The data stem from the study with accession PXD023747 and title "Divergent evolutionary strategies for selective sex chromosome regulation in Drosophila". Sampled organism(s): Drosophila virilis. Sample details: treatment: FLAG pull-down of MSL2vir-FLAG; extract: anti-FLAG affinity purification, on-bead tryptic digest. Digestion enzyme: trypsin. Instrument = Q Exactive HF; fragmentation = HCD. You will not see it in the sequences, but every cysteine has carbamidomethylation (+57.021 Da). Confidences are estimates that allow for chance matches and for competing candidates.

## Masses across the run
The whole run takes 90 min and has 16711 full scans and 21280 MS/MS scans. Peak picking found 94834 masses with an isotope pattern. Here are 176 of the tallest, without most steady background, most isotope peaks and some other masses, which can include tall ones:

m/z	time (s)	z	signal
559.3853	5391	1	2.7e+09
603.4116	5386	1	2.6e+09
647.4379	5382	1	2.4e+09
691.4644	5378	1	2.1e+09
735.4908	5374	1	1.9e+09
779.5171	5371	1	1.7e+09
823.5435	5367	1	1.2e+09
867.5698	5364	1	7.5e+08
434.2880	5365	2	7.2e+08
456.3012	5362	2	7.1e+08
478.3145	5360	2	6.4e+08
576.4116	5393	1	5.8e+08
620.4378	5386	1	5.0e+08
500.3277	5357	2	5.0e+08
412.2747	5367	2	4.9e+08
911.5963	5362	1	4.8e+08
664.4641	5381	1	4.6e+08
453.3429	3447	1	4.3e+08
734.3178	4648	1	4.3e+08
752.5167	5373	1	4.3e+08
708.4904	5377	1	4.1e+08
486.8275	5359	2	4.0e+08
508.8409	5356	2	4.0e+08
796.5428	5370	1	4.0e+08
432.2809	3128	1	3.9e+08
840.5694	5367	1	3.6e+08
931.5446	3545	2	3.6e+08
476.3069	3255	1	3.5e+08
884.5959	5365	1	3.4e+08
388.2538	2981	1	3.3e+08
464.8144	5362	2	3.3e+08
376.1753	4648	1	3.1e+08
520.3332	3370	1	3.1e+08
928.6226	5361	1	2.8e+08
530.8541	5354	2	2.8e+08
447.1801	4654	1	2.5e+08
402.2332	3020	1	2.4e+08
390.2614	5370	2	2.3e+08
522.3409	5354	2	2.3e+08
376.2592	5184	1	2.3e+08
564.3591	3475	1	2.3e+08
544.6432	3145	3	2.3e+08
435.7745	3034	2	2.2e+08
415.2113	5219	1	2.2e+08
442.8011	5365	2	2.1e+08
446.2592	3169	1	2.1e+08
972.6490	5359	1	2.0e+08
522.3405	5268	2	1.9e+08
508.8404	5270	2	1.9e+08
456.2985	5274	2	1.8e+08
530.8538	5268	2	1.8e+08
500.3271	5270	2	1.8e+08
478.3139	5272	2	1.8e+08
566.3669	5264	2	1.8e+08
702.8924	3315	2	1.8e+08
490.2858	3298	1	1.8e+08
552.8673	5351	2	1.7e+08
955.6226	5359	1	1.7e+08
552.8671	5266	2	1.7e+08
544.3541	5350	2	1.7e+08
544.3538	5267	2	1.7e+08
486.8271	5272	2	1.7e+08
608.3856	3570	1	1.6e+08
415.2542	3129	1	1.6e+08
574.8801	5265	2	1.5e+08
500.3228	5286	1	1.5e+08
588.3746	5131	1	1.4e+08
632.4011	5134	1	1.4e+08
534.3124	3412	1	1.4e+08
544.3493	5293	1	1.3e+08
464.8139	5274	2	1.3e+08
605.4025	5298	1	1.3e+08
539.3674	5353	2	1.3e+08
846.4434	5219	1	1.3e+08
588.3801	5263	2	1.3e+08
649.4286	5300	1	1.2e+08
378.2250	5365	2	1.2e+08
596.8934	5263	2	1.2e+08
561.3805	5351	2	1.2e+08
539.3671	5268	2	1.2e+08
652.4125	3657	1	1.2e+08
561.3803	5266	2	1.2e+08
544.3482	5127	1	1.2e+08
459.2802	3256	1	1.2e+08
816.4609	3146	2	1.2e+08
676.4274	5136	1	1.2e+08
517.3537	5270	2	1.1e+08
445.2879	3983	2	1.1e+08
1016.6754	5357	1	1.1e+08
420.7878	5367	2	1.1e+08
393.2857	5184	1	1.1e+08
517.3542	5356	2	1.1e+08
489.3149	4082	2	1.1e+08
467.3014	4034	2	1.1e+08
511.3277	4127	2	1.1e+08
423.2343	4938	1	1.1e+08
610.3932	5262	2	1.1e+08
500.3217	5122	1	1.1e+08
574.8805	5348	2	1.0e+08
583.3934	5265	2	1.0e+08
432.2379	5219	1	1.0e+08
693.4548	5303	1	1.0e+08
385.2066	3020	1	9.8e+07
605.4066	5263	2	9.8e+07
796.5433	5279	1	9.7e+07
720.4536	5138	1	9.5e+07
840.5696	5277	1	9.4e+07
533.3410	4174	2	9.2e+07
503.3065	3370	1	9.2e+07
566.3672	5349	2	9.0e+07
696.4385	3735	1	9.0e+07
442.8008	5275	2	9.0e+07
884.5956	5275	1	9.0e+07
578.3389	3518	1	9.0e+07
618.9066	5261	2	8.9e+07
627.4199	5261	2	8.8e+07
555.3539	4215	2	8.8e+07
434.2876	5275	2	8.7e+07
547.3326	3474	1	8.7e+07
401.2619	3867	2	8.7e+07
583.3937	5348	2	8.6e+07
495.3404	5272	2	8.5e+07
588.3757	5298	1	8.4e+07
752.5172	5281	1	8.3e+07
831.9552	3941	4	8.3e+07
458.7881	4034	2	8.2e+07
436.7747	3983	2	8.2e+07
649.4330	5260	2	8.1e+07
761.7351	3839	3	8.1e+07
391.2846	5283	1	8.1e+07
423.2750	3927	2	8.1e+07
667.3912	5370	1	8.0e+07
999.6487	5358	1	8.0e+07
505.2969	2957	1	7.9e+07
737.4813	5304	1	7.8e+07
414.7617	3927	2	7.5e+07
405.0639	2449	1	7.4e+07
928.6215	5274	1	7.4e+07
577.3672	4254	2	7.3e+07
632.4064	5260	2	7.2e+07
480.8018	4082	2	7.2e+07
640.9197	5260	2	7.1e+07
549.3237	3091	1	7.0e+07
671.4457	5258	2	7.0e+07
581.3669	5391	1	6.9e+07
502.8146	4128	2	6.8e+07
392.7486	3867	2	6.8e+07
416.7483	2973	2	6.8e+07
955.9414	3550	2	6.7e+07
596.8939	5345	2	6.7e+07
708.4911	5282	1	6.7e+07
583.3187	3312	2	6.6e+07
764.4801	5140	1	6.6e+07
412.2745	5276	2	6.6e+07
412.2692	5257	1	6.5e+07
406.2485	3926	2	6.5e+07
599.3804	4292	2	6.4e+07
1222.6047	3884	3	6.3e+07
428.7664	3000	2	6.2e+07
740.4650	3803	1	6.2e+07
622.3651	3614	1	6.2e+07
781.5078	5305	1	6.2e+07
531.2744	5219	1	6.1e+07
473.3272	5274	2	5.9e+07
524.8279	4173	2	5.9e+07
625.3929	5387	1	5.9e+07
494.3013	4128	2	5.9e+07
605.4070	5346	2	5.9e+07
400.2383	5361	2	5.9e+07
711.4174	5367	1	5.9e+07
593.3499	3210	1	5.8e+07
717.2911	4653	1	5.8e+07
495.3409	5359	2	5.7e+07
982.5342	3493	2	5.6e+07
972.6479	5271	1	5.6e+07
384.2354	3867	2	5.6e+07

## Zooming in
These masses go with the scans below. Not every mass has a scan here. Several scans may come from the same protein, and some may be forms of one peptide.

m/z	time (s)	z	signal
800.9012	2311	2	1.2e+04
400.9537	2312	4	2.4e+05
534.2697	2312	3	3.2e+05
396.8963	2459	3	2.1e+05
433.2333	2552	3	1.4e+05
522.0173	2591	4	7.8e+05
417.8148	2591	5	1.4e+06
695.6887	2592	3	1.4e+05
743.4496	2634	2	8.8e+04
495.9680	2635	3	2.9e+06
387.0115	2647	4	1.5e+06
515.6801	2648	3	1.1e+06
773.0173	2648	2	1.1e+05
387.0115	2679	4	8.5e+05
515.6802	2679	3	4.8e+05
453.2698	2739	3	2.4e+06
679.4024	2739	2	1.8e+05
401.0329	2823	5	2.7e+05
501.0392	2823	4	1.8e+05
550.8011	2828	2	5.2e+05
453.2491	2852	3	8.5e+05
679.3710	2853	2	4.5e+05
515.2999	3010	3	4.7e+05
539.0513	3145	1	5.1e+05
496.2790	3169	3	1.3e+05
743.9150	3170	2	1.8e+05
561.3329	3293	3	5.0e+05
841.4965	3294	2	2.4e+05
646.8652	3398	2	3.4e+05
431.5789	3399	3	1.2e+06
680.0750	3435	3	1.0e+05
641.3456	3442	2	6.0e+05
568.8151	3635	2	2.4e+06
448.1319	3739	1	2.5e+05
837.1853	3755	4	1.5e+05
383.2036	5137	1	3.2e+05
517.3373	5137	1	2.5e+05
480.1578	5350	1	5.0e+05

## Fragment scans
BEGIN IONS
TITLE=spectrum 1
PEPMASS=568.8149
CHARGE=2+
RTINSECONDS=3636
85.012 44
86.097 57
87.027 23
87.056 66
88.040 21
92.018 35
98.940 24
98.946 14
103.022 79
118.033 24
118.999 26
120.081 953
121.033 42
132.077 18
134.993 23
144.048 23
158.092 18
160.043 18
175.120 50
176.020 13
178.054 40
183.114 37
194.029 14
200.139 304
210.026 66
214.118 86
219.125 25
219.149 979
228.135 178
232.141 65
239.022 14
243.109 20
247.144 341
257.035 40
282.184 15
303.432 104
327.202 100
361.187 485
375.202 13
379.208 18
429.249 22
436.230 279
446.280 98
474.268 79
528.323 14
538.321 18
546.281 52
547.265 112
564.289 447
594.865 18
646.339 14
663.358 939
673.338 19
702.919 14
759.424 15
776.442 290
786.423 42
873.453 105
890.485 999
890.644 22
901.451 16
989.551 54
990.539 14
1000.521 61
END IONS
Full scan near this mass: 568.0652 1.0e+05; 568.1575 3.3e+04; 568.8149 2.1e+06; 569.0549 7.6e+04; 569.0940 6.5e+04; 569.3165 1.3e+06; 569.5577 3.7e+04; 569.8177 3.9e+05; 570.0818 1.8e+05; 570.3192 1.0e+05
Sequence: FVNIVQGFGR, probability 99%
From: Ubiquitin-like domain-containing protein (Dvir\GJ22957, B4LWJ4)
Ion assignments: 175.120 y1, 232.141 y2, 379.208 y3, 436.230 y4, 564.289 y5, 663.358 y6, 776.442 y7, 890.485 y8, 989.551 y9, 247.144 b2, 361.187 b3, 474.268 b4, 158.092 y1-NH3, 547.265 y5-NH3, 873.453 y8-NH3, 219.149 a2, 200.139 int. NI-CO, 214.118 int. VN, 228.135 int. NI, 327.202 int. VNI, 86.097 immonium L/I, 87.056 immonium N, 120.081 immonium F

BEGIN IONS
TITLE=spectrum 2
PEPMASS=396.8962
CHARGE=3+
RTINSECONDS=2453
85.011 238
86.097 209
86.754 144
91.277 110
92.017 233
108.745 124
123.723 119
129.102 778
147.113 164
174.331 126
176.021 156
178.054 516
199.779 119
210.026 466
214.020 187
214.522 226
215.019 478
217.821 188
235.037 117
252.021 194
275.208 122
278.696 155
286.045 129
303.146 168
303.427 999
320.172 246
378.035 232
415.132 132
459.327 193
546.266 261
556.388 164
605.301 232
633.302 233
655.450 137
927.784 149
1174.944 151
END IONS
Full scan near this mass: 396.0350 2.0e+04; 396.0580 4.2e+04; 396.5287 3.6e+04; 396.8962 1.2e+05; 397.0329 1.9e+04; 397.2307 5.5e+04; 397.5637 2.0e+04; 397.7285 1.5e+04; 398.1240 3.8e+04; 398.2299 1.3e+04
Sequence: YRPESPLAKK, probability 99%
From: 60S ribosomal protein L7a (Dvir\GJ16679, B4M825)
Ion assignments: 147.113 y1, 275.208 y2, 459.327 y4, 556.388 y5, 278.696 y5^2, 320.172 b2, 546.266 b4, 633.302 b5, 129.102 y1-H2O, 303.146 b2-NH3, 605.301 a5, 86.097 immonium L/I

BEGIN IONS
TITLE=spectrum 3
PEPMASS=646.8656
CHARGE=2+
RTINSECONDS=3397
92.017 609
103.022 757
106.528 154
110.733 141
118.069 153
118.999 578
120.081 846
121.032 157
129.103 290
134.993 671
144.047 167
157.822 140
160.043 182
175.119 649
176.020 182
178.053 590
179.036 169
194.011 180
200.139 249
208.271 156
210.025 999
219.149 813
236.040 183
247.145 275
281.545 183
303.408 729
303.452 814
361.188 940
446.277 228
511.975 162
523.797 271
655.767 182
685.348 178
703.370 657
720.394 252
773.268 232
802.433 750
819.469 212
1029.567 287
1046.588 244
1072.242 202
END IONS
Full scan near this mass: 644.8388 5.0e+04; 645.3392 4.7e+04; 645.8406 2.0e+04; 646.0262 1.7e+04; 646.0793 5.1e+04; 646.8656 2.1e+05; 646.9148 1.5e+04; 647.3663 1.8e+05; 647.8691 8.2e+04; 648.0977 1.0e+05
Relative to scan 1, the neutral mass is about 156.10 Da heavier. Shared peaks include scan 1's b2, b3 and y1. Moved by the same mass: that scan's y5 to 720.394 (y6 here), y6 to 819.469 (y7 here), y8 to 1046.588 (y9 here).
Sequence: FVNIVQGFGRR, probability 99%
From: Ubiquitin-like domain-containing protein (Dvir\GJ22957, B4LWJ4)
Ion assignments: 175.119 y1, 720.394 y6, 819.469 y7, 1046.588 y9, 523.797 y9^2, 247.145 b2, 361.188 b3, 703.370 y6-NH3, 802.433 y7-NH3, 1029.567 y9-NH3, 219.149 a2, 120.081 immonium F

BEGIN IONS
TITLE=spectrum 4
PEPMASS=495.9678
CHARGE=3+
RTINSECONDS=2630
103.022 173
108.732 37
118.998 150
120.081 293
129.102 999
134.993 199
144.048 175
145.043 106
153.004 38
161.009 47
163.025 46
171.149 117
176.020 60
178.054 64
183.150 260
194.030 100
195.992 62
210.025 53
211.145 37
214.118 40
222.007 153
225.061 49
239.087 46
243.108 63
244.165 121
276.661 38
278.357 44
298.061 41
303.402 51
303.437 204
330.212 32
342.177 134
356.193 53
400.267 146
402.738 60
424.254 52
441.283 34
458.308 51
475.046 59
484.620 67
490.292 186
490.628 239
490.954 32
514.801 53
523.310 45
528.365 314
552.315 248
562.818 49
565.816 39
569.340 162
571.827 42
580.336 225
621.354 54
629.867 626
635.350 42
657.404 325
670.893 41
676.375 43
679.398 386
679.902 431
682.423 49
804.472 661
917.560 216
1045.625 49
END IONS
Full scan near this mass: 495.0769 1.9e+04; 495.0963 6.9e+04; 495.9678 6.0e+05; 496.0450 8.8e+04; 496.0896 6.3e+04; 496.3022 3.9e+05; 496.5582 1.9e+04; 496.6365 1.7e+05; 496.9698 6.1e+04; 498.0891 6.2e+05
Sequence: KVVNQLFEKRPK, probability 99%
From: 60S ribosomal protein L7a (Dvir\GJ16679, B4M825)
Ion assignments: 244.165 y2, 400.267 y3, 528.365 y4, 657.404 y5, 804.472 y6, 402.738 y6^2, 917.560 y7, 1045.625 y8, 523.310 y8^2, 580.336 y9^2, 629.867 y10^2, 679.398 y11^2, 441.283 b4, 569.340 b5, 682.423 b6, 129.102 y1-H2O, 514.801 y8-NH3^2, 571.827 y9-NH3^2, 621.354 y10-NH3^2, 670.893 y11-NH3^2, 211.145 b2-NH3, 424.254 b4-NH3, 552.315 b5-NH3, 276.661 b5-NH3^2, 490.292 prec-NH3^3, 214.118 int. VN, 243.108 int. NQ, 342.177 int. VNQ, 356.193 int. NQL, 120.081 immonium F, 490.628 prec-NH3^3 iso1, 679.902 y11^2 iso1

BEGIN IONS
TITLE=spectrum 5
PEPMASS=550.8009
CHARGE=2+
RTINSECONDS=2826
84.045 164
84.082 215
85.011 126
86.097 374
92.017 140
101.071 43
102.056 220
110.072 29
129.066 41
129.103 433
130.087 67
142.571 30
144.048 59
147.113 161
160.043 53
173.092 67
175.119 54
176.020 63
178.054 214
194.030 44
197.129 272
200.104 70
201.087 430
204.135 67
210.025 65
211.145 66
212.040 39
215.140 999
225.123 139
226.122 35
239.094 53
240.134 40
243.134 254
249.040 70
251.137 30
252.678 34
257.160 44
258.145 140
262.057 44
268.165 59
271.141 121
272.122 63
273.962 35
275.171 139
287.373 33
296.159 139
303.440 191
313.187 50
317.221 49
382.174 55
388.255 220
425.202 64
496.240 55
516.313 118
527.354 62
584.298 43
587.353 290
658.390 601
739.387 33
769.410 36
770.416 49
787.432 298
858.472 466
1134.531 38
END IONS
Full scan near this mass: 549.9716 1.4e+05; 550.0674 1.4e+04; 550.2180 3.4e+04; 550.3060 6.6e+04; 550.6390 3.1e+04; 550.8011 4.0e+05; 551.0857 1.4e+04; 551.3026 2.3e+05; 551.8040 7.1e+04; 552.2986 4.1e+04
Sequence: ELAEAAQLQK, probability 99%
From: Protein male-specific lethal-3 (msl-3, Q9NBL2)
Ion assignments: 147.113 y1, 275.171 y2, 388.255 y3, 516.313 y4, 587.353 y5, 658.390 y6, 787.432 y7, 858.472 y8, 243.134 b2, 129.103 y1-H2O, 130.087 y1-NH3, 257.160 y2-H2O, 258.145 y2-NH3, 225.123 b2-H2O, 296.159 b3-H2O, 425.202 b4-H2O, 496.240 b5-H2O, 102.056 a1, 215.140 a2, 173.092 int. AE-CO, 200.104 int. AQ, 201.087 int. AE, 271.141 int. AAQ, 272.122 int. AEA, 313.187 int. AQL, 84.045 immonium E-H2O, 84.082 immonium K-NH3, 86.097 immonium L/I, 101.071 immonium Q

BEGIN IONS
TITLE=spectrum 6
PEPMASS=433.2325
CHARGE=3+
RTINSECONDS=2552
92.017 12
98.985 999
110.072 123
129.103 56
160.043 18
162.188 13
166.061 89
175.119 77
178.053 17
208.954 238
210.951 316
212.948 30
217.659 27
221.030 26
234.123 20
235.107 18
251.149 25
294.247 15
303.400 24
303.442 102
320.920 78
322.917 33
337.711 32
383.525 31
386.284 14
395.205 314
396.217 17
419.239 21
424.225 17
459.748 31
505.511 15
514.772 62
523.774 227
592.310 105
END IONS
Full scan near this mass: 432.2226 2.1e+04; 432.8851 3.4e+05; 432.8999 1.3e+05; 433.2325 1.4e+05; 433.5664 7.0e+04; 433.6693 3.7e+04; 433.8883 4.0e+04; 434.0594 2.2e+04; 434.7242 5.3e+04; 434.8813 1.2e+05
Sequence: IHQEDRVMLR isolated at M+1, probability 99%
From: Protein male-specific lethal-3 (msl-3, Q9NBL2)
Ion assignments: 175.119 y1, 419.239 y3, 337.711 y5^2, 459.748 y7^2, 523.774 y8^2, 592.310 y9^2, 395.205 y9^3, 251.149 b2, 514.772 y8-H2O^2, 110.072 immonium H

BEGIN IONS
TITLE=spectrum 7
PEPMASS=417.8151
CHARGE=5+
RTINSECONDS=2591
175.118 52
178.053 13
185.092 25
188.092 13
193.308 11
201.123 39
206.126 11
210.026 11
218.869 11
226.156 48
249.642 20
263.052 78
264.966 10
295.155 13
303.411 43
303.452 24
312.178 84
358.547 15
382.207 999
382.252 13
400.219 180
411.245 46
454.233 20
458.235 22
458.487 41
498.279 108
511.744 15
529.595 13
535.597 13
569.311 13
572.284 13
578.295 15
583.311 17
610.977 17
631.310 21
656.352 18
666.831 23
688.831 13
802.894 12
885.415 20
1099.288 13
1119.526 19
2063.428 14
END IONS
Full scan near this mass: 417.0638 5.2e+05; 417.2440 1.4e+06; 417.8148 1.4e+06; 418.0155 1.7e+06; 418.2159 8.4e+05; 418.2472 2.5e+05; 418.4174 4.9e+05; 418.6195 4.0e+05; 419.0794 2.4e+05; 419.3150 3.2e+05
Sequence: (+42.01)-AAAPKDIEKPHGGDSASVHR, probability 99%
From: Small ribosomal subunit protein uS10 (Dvir\GJ24272, B4LWK1)
Ion assignments: 175.118 y1, 312.178 y2, 411.245 y3, 206.126 y3^2, 498.279 y4, 249.642 y4^2, 569.311 y5, 656.352 y6, 885.415 y9, 511.744 y10^2, 1119.526 y11, 688.831 y13^2, 802.894 y15^2, 535.597 y15^3, 578.295 y16^3, 185.092 b2, 295.155 y2-NH3, 583.311 int. PKDIE

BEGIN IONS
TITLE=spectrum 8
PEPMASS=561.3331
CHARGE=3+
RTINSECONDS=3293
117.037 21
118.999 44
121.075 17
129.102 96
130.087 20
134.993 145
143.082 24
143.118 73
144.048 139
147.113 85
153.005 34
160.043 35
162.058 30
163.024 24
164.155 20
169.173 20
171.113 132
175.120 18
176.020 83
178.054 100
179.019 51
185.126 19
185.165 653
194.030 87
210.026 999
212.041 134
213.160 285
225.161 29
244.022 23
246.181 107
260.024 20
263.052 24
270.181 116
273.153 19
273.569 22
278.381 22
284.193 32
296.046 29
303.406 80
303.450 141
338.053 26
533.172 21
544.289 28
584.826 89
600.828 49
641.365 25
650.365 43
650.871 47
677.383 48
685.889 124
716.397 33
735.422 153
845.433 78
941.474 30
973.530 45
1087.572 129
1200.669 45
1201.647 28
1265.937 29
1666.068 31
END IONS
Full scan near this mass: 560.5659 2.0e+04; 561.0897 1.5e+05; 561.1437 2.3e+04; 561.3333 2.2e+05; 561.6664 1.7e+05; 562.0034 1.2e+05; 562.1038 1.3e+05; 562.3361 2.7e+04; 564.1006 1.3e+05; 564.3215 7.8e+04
Sequence: VIVAVLNKENENIVK, probability 99%
From: Nucleoplasmin-like domain-containing protein (Dvir\GJ19050, B4M2Z2)
Ion assignments: 147.113 y1, 246.181 y2, 716.397 y6, 845.433 y7, 973.530 y8, 1087.572 y9, 544.289 y9^2, 1200.669 y10, 600.828 y10^2, 650.365 y11^2, 685.889 y12^2, 735.422 y13^2, 213.160 b2, 129.102 y1-H2O, 130.087 y1-NH3, 641.365 y11-H2O^2, 677.383 y12-NH3^2, 185.165 a2, 270.181 int. VAV, 650.871 y11^2 iso1

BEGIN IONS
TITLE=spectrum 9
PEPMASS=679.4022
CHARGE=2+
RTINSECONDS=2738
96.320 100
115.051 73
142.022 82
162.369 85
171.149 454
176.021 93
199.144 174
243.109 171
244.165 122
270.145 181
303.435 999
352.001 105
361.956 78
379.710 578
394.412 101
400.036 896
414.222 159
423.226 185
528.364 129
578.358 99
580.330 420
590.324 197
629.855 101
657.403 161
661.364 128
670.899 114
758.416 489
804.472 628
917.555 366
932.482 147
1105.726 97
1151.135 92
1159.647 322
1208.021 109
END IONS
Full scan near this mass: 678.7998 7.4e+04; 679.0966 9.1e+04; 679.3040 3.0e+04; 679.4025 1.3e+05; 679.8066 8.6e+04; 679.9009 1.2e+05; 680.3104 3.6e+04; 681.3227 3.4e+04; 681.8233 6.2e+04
Compared with scan 4, the neutral mass is about 128.09 Da lighter. Recurring here: scan 4's y2, y4, y5, y6, y7, y9^2 and y10^2.
Sequence: VVNQLFEKRPK, probability 99%
From: 60S ribosomal protein L7a (Dvir\GJ16679, B4M825)
Ion assignments: 244.165 y2, 528.364 y4, 657.403 y5, 804.472 y6, 917.555 y7, 1159.647 y9, 580.330 y9^2, 629.855 y10^2, 199.144 b2, 171.149 a2, 670.899 prec-NH3^2

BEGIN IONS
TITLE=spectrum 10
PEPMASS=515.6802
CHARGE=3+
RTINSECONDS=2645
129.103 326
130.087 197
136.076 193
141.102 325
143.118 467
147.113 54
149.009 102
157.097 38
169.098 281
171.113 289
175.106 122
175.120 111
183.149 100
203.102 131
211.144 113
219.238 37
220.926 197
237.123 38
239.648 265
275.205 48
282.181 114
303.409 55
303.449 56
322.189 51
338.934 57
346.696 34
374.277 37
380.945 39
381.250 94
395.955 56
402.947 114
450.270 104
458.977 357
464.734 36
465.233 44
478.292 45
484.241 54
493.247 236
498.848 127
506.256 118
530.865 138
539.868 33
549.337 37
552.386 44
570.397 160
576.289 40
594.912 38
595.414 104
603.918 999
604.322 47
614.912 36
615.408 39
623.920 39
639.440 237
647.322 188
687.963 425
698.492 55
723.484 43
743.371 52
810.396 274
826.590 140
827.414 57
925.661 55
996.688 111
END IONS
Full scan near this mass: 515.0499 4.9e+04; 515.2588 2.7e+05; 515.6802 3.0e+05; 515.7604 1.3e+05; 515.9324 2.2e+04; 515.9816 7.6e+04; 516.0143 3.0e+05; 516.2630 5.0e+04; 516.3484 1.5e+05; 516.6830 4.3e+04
Sequence: VAPAPLAVKKPVVKK, probability 99%
From: 60S ribosomal protein L7a (Dvir\GJ16679, B4M825)
Ion assignments: 147.113 y1, 275.205 y2, 374.277 y3, 570.397 y5, 698.492 y6, 826.590 y7, 925.661 y8, 996.688 y9, 498.848 y9^2, 603.918 y11^2, 639.440 y12^2, 687.963 y13^2, 458.977 y13^3, 723.484 y14^2, 171.113 b2, 549.337 b6, 129.103 y1-H2O, 130.087 y1-NH3, 595.414 y11-NH3^2, 143.118 a2, 141.102 int. AP-CO, 169.098 int. AP, 183.149 int. PL-CO, 211.144 int. PL, 282.181 int. APL, 381.250 int. PLAV, 450.270 int. PAPLA

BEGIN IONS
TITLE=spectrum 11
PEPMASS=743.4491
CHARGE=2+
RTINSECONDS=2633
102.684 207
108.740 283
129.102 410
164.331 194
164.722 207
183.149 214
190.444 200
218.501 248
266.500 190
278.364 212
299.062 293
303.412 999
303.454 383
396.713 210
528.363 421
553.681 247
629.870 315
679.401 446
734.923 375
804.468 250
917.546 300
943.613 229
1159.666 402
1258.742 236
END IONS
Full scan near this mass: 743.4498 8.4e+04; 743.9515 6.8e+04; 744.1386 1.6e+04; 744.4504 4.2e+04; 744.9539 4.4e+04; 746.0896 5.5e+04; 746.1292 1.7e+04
The same neutral mass as scan 4, in a different charge state and at about the same time. Shared peaks include scan 4's y4, y6, y7, y10^2 and y11^2.
Sequence: KVVNQLFEKRPK, probability 99%
From: 60S ribosomal protein L7a (Dvir\GJ16679, B4M825)
Ion assignments: 528.363 y4, 804.468 y6, 917.546 y7, 1159.666 y9, 1258.742 y10, 629.870 y10^2, 679.401 y11^2, 129.102 y1-H2O, 734.923 prec-NH3^2

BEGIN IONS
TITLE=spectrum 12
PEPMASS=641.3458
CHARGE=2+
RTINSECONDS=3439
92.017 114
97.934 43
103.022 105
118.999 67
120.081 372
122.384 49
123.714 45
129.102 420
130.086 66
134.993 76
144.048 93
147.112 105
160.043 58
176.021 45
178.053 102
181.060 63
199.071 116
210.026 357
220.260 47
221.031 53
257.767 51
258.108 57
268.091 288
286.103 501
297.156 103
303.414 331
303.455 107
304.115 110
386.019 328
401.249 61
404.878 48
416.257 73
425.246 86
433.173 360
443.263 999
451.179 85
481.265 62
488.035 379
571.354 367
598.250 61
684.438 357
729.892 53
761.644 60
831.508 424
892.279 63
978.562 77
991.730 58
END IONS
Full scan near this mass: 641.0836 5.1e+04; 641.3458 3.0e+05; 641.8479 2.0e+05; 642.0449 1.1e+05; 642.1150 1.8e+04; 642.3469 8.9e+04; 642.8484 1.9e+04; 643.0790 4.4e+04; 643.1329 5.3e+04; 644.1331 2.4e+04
Sequence: (+42.01)-SSSFFLKPGAAK, probability 99%
From: Uncharacterized protein (Dvir\GJ21560, B4LJT4)
Ion assignments: 147.112 y1, 443.263 y5, 571.354 y6, 684.438 y7, 831.508 y8, 416.257 y8^2, 304.115 b3, 451.179 b4, 598.250 b5, 129.102 y1-H2O, 130.086 y1-NH3, 199.071 b2-H2O, 286.103 b3-H2O, 433.173 b4-H2O, 297.156 int. PGAA, 120.081 immonium F

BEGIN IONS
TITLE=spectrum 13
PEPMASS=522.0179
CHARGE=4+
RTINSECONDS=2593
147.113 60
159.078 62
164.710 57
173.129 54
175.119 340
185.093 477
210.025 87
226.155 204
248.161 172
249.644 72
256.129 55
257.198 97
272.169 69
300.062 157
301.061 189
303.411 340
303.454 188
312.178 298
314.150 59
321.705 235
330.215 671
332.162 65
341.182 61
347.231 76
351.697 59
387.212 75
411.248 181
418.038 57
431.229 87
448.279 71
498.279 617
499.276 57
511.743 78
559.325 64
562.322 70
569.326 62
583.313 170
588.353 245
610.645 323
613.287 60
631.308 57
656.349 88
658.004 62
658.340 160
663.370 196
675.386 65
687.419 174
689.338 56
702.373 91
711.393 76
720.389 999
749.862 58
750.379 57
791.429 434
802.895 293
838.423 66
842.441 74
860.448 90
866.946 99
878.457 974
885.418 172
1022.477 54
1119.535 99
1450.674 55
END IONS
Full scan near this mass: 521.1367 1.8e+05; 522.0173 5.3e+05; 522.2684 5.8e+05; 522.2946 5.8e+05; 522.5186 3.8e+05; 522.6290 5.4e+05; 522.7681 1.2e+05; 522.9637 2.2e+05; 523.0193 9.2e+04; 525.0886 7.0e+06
The same neutral mass as scan 7, at another charge and at about the same time. Shared peaks include that scan's y3, y4, y4^2, y6, y9, y10^2, y11 and y15^2.
Sequence: (+42.01)-AAAPKDIEKPHGGDSASVHR, probability 99%
From: Small ribosomal subunit protein uS10 (Dvir\GJ24272, B4LWK1)
Ion assignments: 175.119 y1, 312.178 y2, 411.248 y3, 498.279 y4, 249.644 y4^2, 656.349 y6, 885.418 y9, 1022.477 y10, 511.743 y10^2, 1119.535 y11, 802.895 y15^2, 866.946 y16^2, 610.645 y17^3, 658.004 y19^3, 185.093 b2, 256.129 b3, 838.423 b8, 749.862 b15-H2O^2, 341.182 int. PKD, 583.313 int. PKDIE

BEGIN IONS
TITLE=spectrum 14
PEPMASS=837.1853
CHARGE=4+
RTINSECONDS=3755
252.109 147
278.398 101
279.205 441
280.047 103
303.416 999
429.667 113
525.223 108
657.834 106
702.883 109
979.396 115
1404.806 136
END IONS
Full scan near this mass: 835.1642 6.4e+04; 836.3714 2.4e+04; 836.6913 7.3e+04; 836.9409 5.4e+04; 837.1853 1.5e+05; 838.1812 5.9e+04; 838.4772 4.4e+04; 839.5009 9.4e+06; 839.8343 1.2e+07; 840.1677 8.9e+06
Sequence: GGHVEDPTADPLDISLAHLPATPKPELPAQQK isolated at M+3, probability 30%; else GGHVEDPTADPLDISLAHLPATPKPELPAQQ(+0.98)K isolated at M+2, probability 5%; else GGHVEDPTADPLDISLAHLPATPKPELPAQ(+0.98)QK isolated at M+2, probability 5%
Either deamidation, or the instrument picked a heavier isotope.
From: Protein male-specific lethal-3 (msl-3, Q9NBL2), if the peptide is right
Ion assignments for the first candidate: 1404.806 y13, 702.883 y13^2, 252.109 b3, 979.396 b10

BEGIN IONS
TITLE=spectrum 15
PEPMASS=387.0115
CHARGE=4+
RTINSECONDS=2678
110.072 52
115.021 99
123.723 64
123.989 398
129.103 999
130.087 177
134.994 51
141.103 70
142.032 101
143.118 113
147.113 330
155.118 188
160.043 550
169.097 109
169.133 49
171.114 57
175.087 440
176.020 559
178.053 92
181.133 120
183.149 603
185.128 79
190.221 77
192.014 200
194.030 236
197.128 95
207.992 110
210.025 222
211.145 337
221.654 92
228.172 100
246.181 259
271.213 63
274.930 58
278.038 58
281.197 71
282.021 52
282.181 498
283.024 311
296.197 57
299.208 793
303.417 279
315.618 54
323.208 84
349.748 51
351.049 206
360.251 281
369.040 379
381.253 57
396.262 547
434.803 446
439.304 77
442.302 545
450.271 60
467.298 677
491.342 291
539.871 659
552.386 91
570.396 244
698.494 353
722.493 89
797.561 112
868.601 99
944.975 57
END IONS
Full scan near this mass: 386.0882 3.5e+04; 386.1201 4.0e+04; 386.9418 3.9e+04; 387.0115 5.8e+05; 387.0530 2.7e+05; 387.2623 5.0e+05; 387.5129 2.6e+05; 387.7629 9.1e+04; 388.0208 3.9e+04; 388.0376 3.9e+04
Sequence: KVAPAPLAVKKPVVK, probability 99%
From: 60S ribosomal protein L7a (Dvir\GJ16679, B4M825)
Ion assignments: 147.113 y1, 246.181 y2, 442.302 y4, 221.654 y4^2, 570.396 y5, 698.494 y6, 349.748 y6^2, 797.561 y7, 868.601 y8, 434.803 y8^2, 491.342 y9^2, 539.871 y10^2, 360.251 y10^3, 228.172 b2, 299.208 b3, 396.262 b4, 467.298 b5, 129.103 y1-H2O, 130.087 y1-NH3, 211.145 b2-NH3, 281.197 b3-H2O, 282.181 b3-NH3, 141.103 b3-H2O^2, 450.271 b5-NH3, 271.213 a3, 439.304 a5, 143.118 int. VA-CO, 169.097 int. AP, 169.133 int. PV-CO, 171.114 int. VA, 185.128 int. LA, 197.128 int. PV, 296.197 int. PVV, 381.253 int. PLAV

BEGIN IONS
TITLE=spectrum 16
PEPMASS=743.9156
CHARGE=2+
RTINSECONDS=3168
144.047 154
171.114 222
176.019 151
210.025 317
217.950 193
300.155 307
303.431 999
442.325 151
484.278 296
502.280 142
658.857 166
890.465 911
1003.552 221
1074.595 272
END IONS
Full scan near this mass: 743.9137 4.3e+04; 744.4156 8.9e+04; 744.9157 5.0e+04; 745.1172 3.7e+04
Sequence: AVELAIGIKQDSSR, probability 90%
From: Protein male-specific lethal-3 (msl-3, Q9NBL2)
Ion assignments: 890.465 y8, 1003.552 y9, 502.280 y9^2, 1074.595 y10, 658.857 y12^2, 171.114 b2, 300.155 b3, 484.278 b5

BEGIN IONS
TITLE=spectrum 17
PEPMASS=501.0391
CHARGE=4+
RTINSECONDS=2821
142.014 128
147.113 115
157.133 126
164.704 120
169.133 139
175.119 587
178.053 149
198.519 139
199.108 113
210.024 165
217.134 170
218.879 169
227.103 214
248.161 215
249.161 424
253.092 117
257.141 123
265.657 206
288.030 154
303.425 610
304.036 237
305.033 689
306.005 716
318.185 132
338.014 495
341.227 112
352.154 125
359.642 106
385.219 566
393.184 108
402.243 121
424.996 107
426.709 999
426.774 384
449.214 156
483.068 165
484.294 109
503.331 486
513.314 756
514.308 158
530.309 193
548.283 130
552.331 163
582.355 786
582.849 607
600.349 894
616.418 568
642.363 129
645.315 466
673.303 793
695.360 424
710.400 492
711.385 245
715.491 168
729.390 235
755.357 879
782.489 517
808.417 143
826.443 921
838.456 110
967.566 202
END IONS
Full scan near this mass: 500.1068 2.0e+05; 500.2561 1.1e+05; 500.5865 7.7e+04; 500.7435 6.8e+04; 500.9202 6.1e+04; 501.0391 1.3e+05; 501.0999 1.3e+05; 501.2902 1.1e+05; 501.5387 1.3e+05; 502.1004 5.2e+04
Sequence: LARPNTGQPVDHVITVKR, probability 99%
From: U3 small nucleolar RNA-associated protein 15 homolog (Dvir\GJ16972, B4M7E0)
Ion assignments: 175.119 y1, 503.331 y4, 616.418 y5, 715.491 y6, 426.774 y7^2, 967.566 y8, 484.294 y8^2, 582.355 y10^2, 341.227 b3, 552.331 b5, 710.400 b7, 838.456 b8, 318.185 b6-H2O^2, 157.133 a2, 449.214 int. PVDH, 548.283 int. PVDHV

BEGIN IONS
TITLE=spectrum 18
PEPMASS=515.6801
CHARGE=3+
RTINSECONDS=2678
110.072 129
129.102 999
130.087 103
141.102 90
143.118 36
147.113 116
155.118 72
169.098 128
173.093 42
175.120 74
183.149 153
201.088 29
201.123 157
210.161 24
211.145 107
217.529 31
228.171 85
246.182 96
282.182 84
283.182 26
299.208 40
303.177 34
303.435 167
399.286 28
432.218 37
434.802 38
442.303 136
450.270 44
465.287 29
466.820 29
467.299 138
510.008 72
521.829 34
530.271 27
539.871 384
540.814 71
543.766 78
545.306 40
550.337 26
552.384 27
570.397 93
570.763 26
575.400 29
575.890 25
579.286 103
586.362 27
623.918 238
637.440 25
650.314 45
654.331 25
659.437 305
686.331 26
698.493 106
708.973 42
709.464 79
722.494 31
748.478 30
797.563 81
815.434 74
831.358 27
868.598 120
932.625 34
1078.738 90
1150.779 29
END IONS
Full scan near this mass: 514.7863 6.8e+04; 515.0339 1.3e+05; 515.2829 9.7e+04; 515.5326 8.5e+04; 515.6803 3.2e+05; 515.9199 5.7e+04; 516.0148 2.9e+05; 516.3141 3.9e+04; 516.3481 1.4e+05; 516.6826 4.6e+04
The same neutral mass as scan 15, in a different charge state and at about the same time. Shared peaks include scan 15's y2, y4, y5, y6, y7, y8, y8^2 and y10^2.
Sequence: KVAPAPLAVKKPVVK, probability 99%
From: 60S ribosomal protein L7a (Dvir\GJ16679, B4M825)
Ion assignments: 147.113 y1, 246.182 y2, 442.303 y4, 570.397 y5, 698.493 y6, 797.563 y7, 399.286 y7^2, 868.598 y8, 434.802 y8^2, 1078.738 y10, 539.871 y10^2, 623.918 y12^2, 659.437 y13^2, 708.973 y14^2, 228.171 b2, 299.208 b3, 467.299 b5, 748.478 b8, 129.102 y1-H2O, 130.087 y1-NH3, 210.161 b2-H2O, 211.145 b2-NH3, 282.182 b3-NH3, 141.102 b3-H2O^2, 450.270 b5-NH3, 510.008 prec-NH3^3, 169.098 int. AP, 637.440 int. PLAVKK

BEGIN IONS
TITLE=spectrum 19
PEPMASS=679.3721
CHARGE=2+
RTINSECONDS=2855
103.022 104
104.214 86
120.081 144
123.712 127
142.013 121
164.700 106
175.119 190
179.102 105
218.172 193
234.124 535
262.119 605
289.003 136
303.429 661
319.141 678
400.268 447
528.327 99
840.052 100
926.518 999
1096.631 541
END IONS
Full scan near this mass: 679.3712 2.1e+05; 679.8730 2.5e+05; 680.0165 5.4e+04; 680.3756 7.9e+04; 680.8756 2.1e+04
Sequence: NFGIGQNVQPKR, probability 99%
From: 60S ribosomal protein L7a (Dvir\GJ16679, B4M825)
Ion assignments: 175.119 y1, 400.268 y3, 528.327 y4, 926.518 y8, 1096.631 y10, 262.119 b2, 319.141 b3, 234.124 a2, 120.081 immonium F

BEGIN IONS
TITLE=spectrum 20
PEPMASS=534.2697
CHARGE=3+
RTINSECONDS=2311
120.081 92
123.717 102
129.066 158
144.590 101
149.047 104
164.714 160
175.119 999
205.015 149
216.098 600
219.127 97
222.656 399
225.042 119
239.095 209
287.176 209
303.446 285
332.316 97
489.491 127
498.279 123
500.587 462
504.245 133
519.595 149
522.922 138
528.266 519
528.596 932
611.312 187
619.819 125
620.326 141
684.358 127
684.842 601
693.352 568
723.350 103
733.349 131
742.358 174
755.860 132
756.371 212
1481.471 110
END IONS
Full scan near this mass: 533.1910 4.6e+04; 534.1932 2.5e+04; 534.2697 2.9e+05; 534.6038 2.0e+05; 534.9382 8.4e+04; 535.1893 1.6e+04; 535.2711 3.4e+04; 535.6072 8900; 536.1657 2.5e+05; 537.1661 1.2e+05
Sequence: TNFNERHEEIRR, probability 99%
From: 60S ribosomal protein L7a (Dvir\GJ16679, B4M825)
Ion assignments: 175.119 y1, 222.656 y3^2, 287.176 y4^2, 498.279 y7^2, 619.819 y9^2, 693.352 y10^2, 500.587 y11^3, 216.098 b2, 611.312 y9-NH3^2, 684.358 y10-H2O^2, 684.842 y10-NH3^2, 528.266 prec-H2O^3, 528.596 prec-NH3^3, 120.081 immonium F, 620.326 y9^2 iso1

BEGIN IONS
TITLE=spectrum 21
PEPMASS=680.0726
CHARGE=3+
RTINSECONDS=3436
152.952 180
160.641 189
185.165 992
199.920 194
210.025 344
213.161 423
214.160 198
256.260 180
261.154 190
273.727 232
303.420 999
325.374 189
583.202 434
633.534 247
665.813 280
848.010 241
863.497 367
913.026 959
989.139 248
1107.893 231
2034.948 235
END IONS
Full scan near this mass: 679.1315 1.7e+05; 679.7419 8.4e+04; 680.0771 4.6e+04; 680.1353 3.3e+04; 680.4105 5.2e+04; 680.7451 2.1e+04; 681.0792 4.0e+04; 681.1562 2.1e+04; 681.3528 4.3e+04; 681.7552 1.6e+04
Sequence: VIVAVLNKENENIVKLGGK isolated at M+1, probability 60%
From: Nucleoplasmin-like domain-containing protein (Dvir\GJ19050, B4M2Z2), if the peptide is right
Ion assignments: 261.154 y3, 863.497 y16^2, 913.026 y17^2, 213.161 b2, 185.165 a2

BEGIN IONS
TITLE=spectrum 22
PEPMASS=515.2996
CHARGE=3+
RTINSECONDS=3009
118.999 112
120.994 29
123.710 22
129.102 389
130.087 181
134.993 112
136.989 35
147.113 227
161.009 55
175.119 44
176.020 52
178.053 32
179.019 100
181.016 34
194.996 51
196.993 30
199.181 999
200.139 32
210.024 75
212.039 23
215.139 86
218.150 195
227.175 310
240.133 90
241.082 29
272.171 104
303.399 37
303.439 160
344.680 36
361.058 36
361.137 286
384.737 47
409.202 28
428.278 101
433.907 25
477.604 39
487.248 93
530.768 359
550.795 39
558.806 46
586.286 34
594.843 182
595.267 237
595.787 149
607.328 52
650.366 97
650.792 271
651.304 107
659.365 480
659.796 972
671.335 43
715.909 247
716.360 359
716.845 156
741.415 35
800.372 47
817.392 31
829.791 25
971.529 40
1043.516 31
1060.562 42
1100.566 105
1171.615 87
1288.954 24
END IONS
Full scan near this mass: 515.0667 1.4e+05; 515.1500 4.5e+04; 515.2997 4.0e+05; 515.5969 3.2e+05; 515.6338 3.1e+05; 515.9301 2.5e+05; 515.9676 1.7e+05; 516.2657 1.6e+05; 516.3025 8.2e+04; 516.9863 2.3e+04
Sequence: LLEKYRPESPLAK, probability 99%
From: 60S ribosomal protein L7a (Dvir\GJ16679, B4M825)
Ion assignments: 147.113 y1, 218.150 y2, 741.415 y7, 594.843 y10^2, 659.365 y11^2, 715.909 y12^2, 477.604 y12^3, 227.175 b2, 558.806 b9^2, 607.328 b10^2, 129.102 y1-H2O, 130.087 y1-NH3, 200.139 y2-H2O, 199.181 a2

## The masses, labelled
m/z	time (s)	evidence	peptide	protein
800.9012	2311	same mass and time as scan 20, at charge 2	TNFNERHEEIRR	60S ribosomal protein L7a (B4M825)
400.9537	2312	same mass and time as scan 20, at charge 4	TNFNERHEEIRR	60S ribosomal protein L7a (B4M825)
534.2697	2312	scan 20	TNFNERHEEIRR	60S ribosomal protein L7a (B4M825)
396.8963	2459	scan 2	YRPESPLAKK	60S ribosomal protein L7a (B4M825)
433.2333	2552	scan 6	IHQEDRVMLR isolated at M+1	msl-3
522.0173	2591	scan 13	(+42.01)-AAAPKDIEKPHGGDSASVHR	Small ribosomal subunit protein uS10 (B4LWK1)
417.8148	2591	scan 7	(+42.01)-AAAPKDIEKPHGGDSASVHR	Small ribosomal subunit protein uS10 (B4LWK1)
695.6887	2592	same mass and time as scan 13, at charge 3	(+42.01)-AAAPKDIEKPHGGDSASVHR	Small ribosomal subunit protein uS10 (B4LWK1)
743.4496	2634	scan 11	KVVNQLFEKRPK	60S ribosomal protein L7a (B4M825)
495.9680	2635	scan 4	KVVNQLFEKRPK	60S ribosomal protein L7a (B4M825)
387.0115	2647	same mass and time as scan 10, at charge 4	VAPAPLAVKKPVVKK	60S ribosomal protein L7a (B4M825)
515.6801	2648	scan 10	VAPAPLAVKKPVVKK	60S ribosomal protein L7a (B4M825)
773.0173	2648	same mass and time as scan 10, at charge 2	VAPAPLAVKKPVVKK	60S ribosomal protein L7a (B4M825)
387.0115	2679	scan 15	KVAPAPLAVKKPVVK	60S ribosomal protein L7a (B4M825)
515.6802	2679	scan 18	KVAPAPLAVKKPVVK	60S ribosomal protein L7a (B4M825)
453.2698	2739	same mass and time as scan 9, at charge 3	VVNQLFEKRPK	60S ribosomal protein L7a (B4M825)
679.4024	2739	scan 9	VVNQLFEKRPK	60S ribosomal protein L7a (B4M825)
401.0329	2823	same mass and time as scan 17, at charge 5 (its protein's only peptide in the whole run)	LARPNTGQPVDHVITVKR	U3 small nucleolar RNA-associated protein 15 homolog (B4M7E0) (rests on one peptide)
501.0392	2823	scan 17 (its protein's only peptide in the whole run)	LARPNTGQPVDHVITVKR	U3 small nucleolar RNA-associated protein 15 homolog (B4M7E0) (rests on one peptide)
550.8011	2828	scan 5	ELAEAAQLQK	msl-3
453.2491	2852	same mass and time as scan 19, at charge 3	NFGIGQNVQPKR	60S ribosomal protein L7a (B4M825)
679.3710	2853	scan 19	NFGIGQNVQPKR	60S ribosomal protein L7a (B4M825)
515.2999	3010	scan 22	LLEKYRPESPLAK	60S ribosomal protein L7a (B4M825)
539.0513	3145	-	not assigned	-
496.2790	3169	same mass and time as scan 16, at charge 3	AVELAIGIKQDSSR	msl-3
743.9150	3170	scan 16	AVELAIGIKQDSSR	msl-3
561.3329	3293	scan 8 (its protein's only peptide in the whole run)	VIVAVLNKENENIVK	Nucleoplasmin-like domain-containing protein (B4M2Z2) (rests on one peptide)
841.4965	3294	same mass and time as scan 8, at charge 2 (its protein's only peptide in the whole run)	VIVAVLNKENENIVK	Nucleoplasmin-like domain-containing protein (B4M2Z2) (rests on one peptide)
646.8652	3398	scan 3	FVNIVQGFGRR	Ubiquitin-like domain-containing protein (B4LWJ4)
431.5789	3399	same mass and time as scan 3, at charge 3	FVNIVQGFGRR	Ubiquitin-like domain-containing protein (B4LWJ4)
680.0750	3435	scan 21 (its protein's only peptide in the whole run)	VIVAVLNKENENIVKLGGK isolated at M+1 (uncertain)	Nucleoplasmin-like domain-containing protein (B4M2Z2), if the peptide is right (rests on one peptide)
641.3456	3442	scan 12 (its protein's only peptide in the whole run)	(+42.01)-SSSFFLKPGAAK	Uncharacterized protein (B4LJT4) (rests on one peptide)
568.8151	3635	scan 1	FVNIVQGFGR	Ubiquitin-like domain-containing protein (B4LWJ4)
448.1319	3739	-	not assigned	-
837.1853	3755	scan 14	GGHVEDPTADPLDISLAHLPATPKPELPAQQK isolated at M+3 (only a guess)	msl-3, if the peptide is right
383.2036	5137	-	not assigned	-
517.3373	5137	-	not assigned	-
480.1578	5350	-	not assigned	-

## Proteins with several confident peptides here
- Scans 1 and 3: 2 peptides of Ubiquitin-like domain-containing protein (Dvir\GJ22957, B4LWJ4). These scans cover residues 114-124 of its 132 residues.
- Scans 2, 4, 9, 10, 11, 15, 18, 19, 20 and 22: 8 peptides of 60S ribosomal protein L7a (Dvir\GJ16679, B4M825). These scans cover residues 16-54, 103-116 and 229-240 of its 271 residues.
- Scans 5, 6 and 16: 3 peptides of Protein male-specific lethal-3 (msl-3, Q9NBL2). These scans cover residues 85-94, 247-256 and 299-312 of its 543 residues. Scan 14 may belong here too.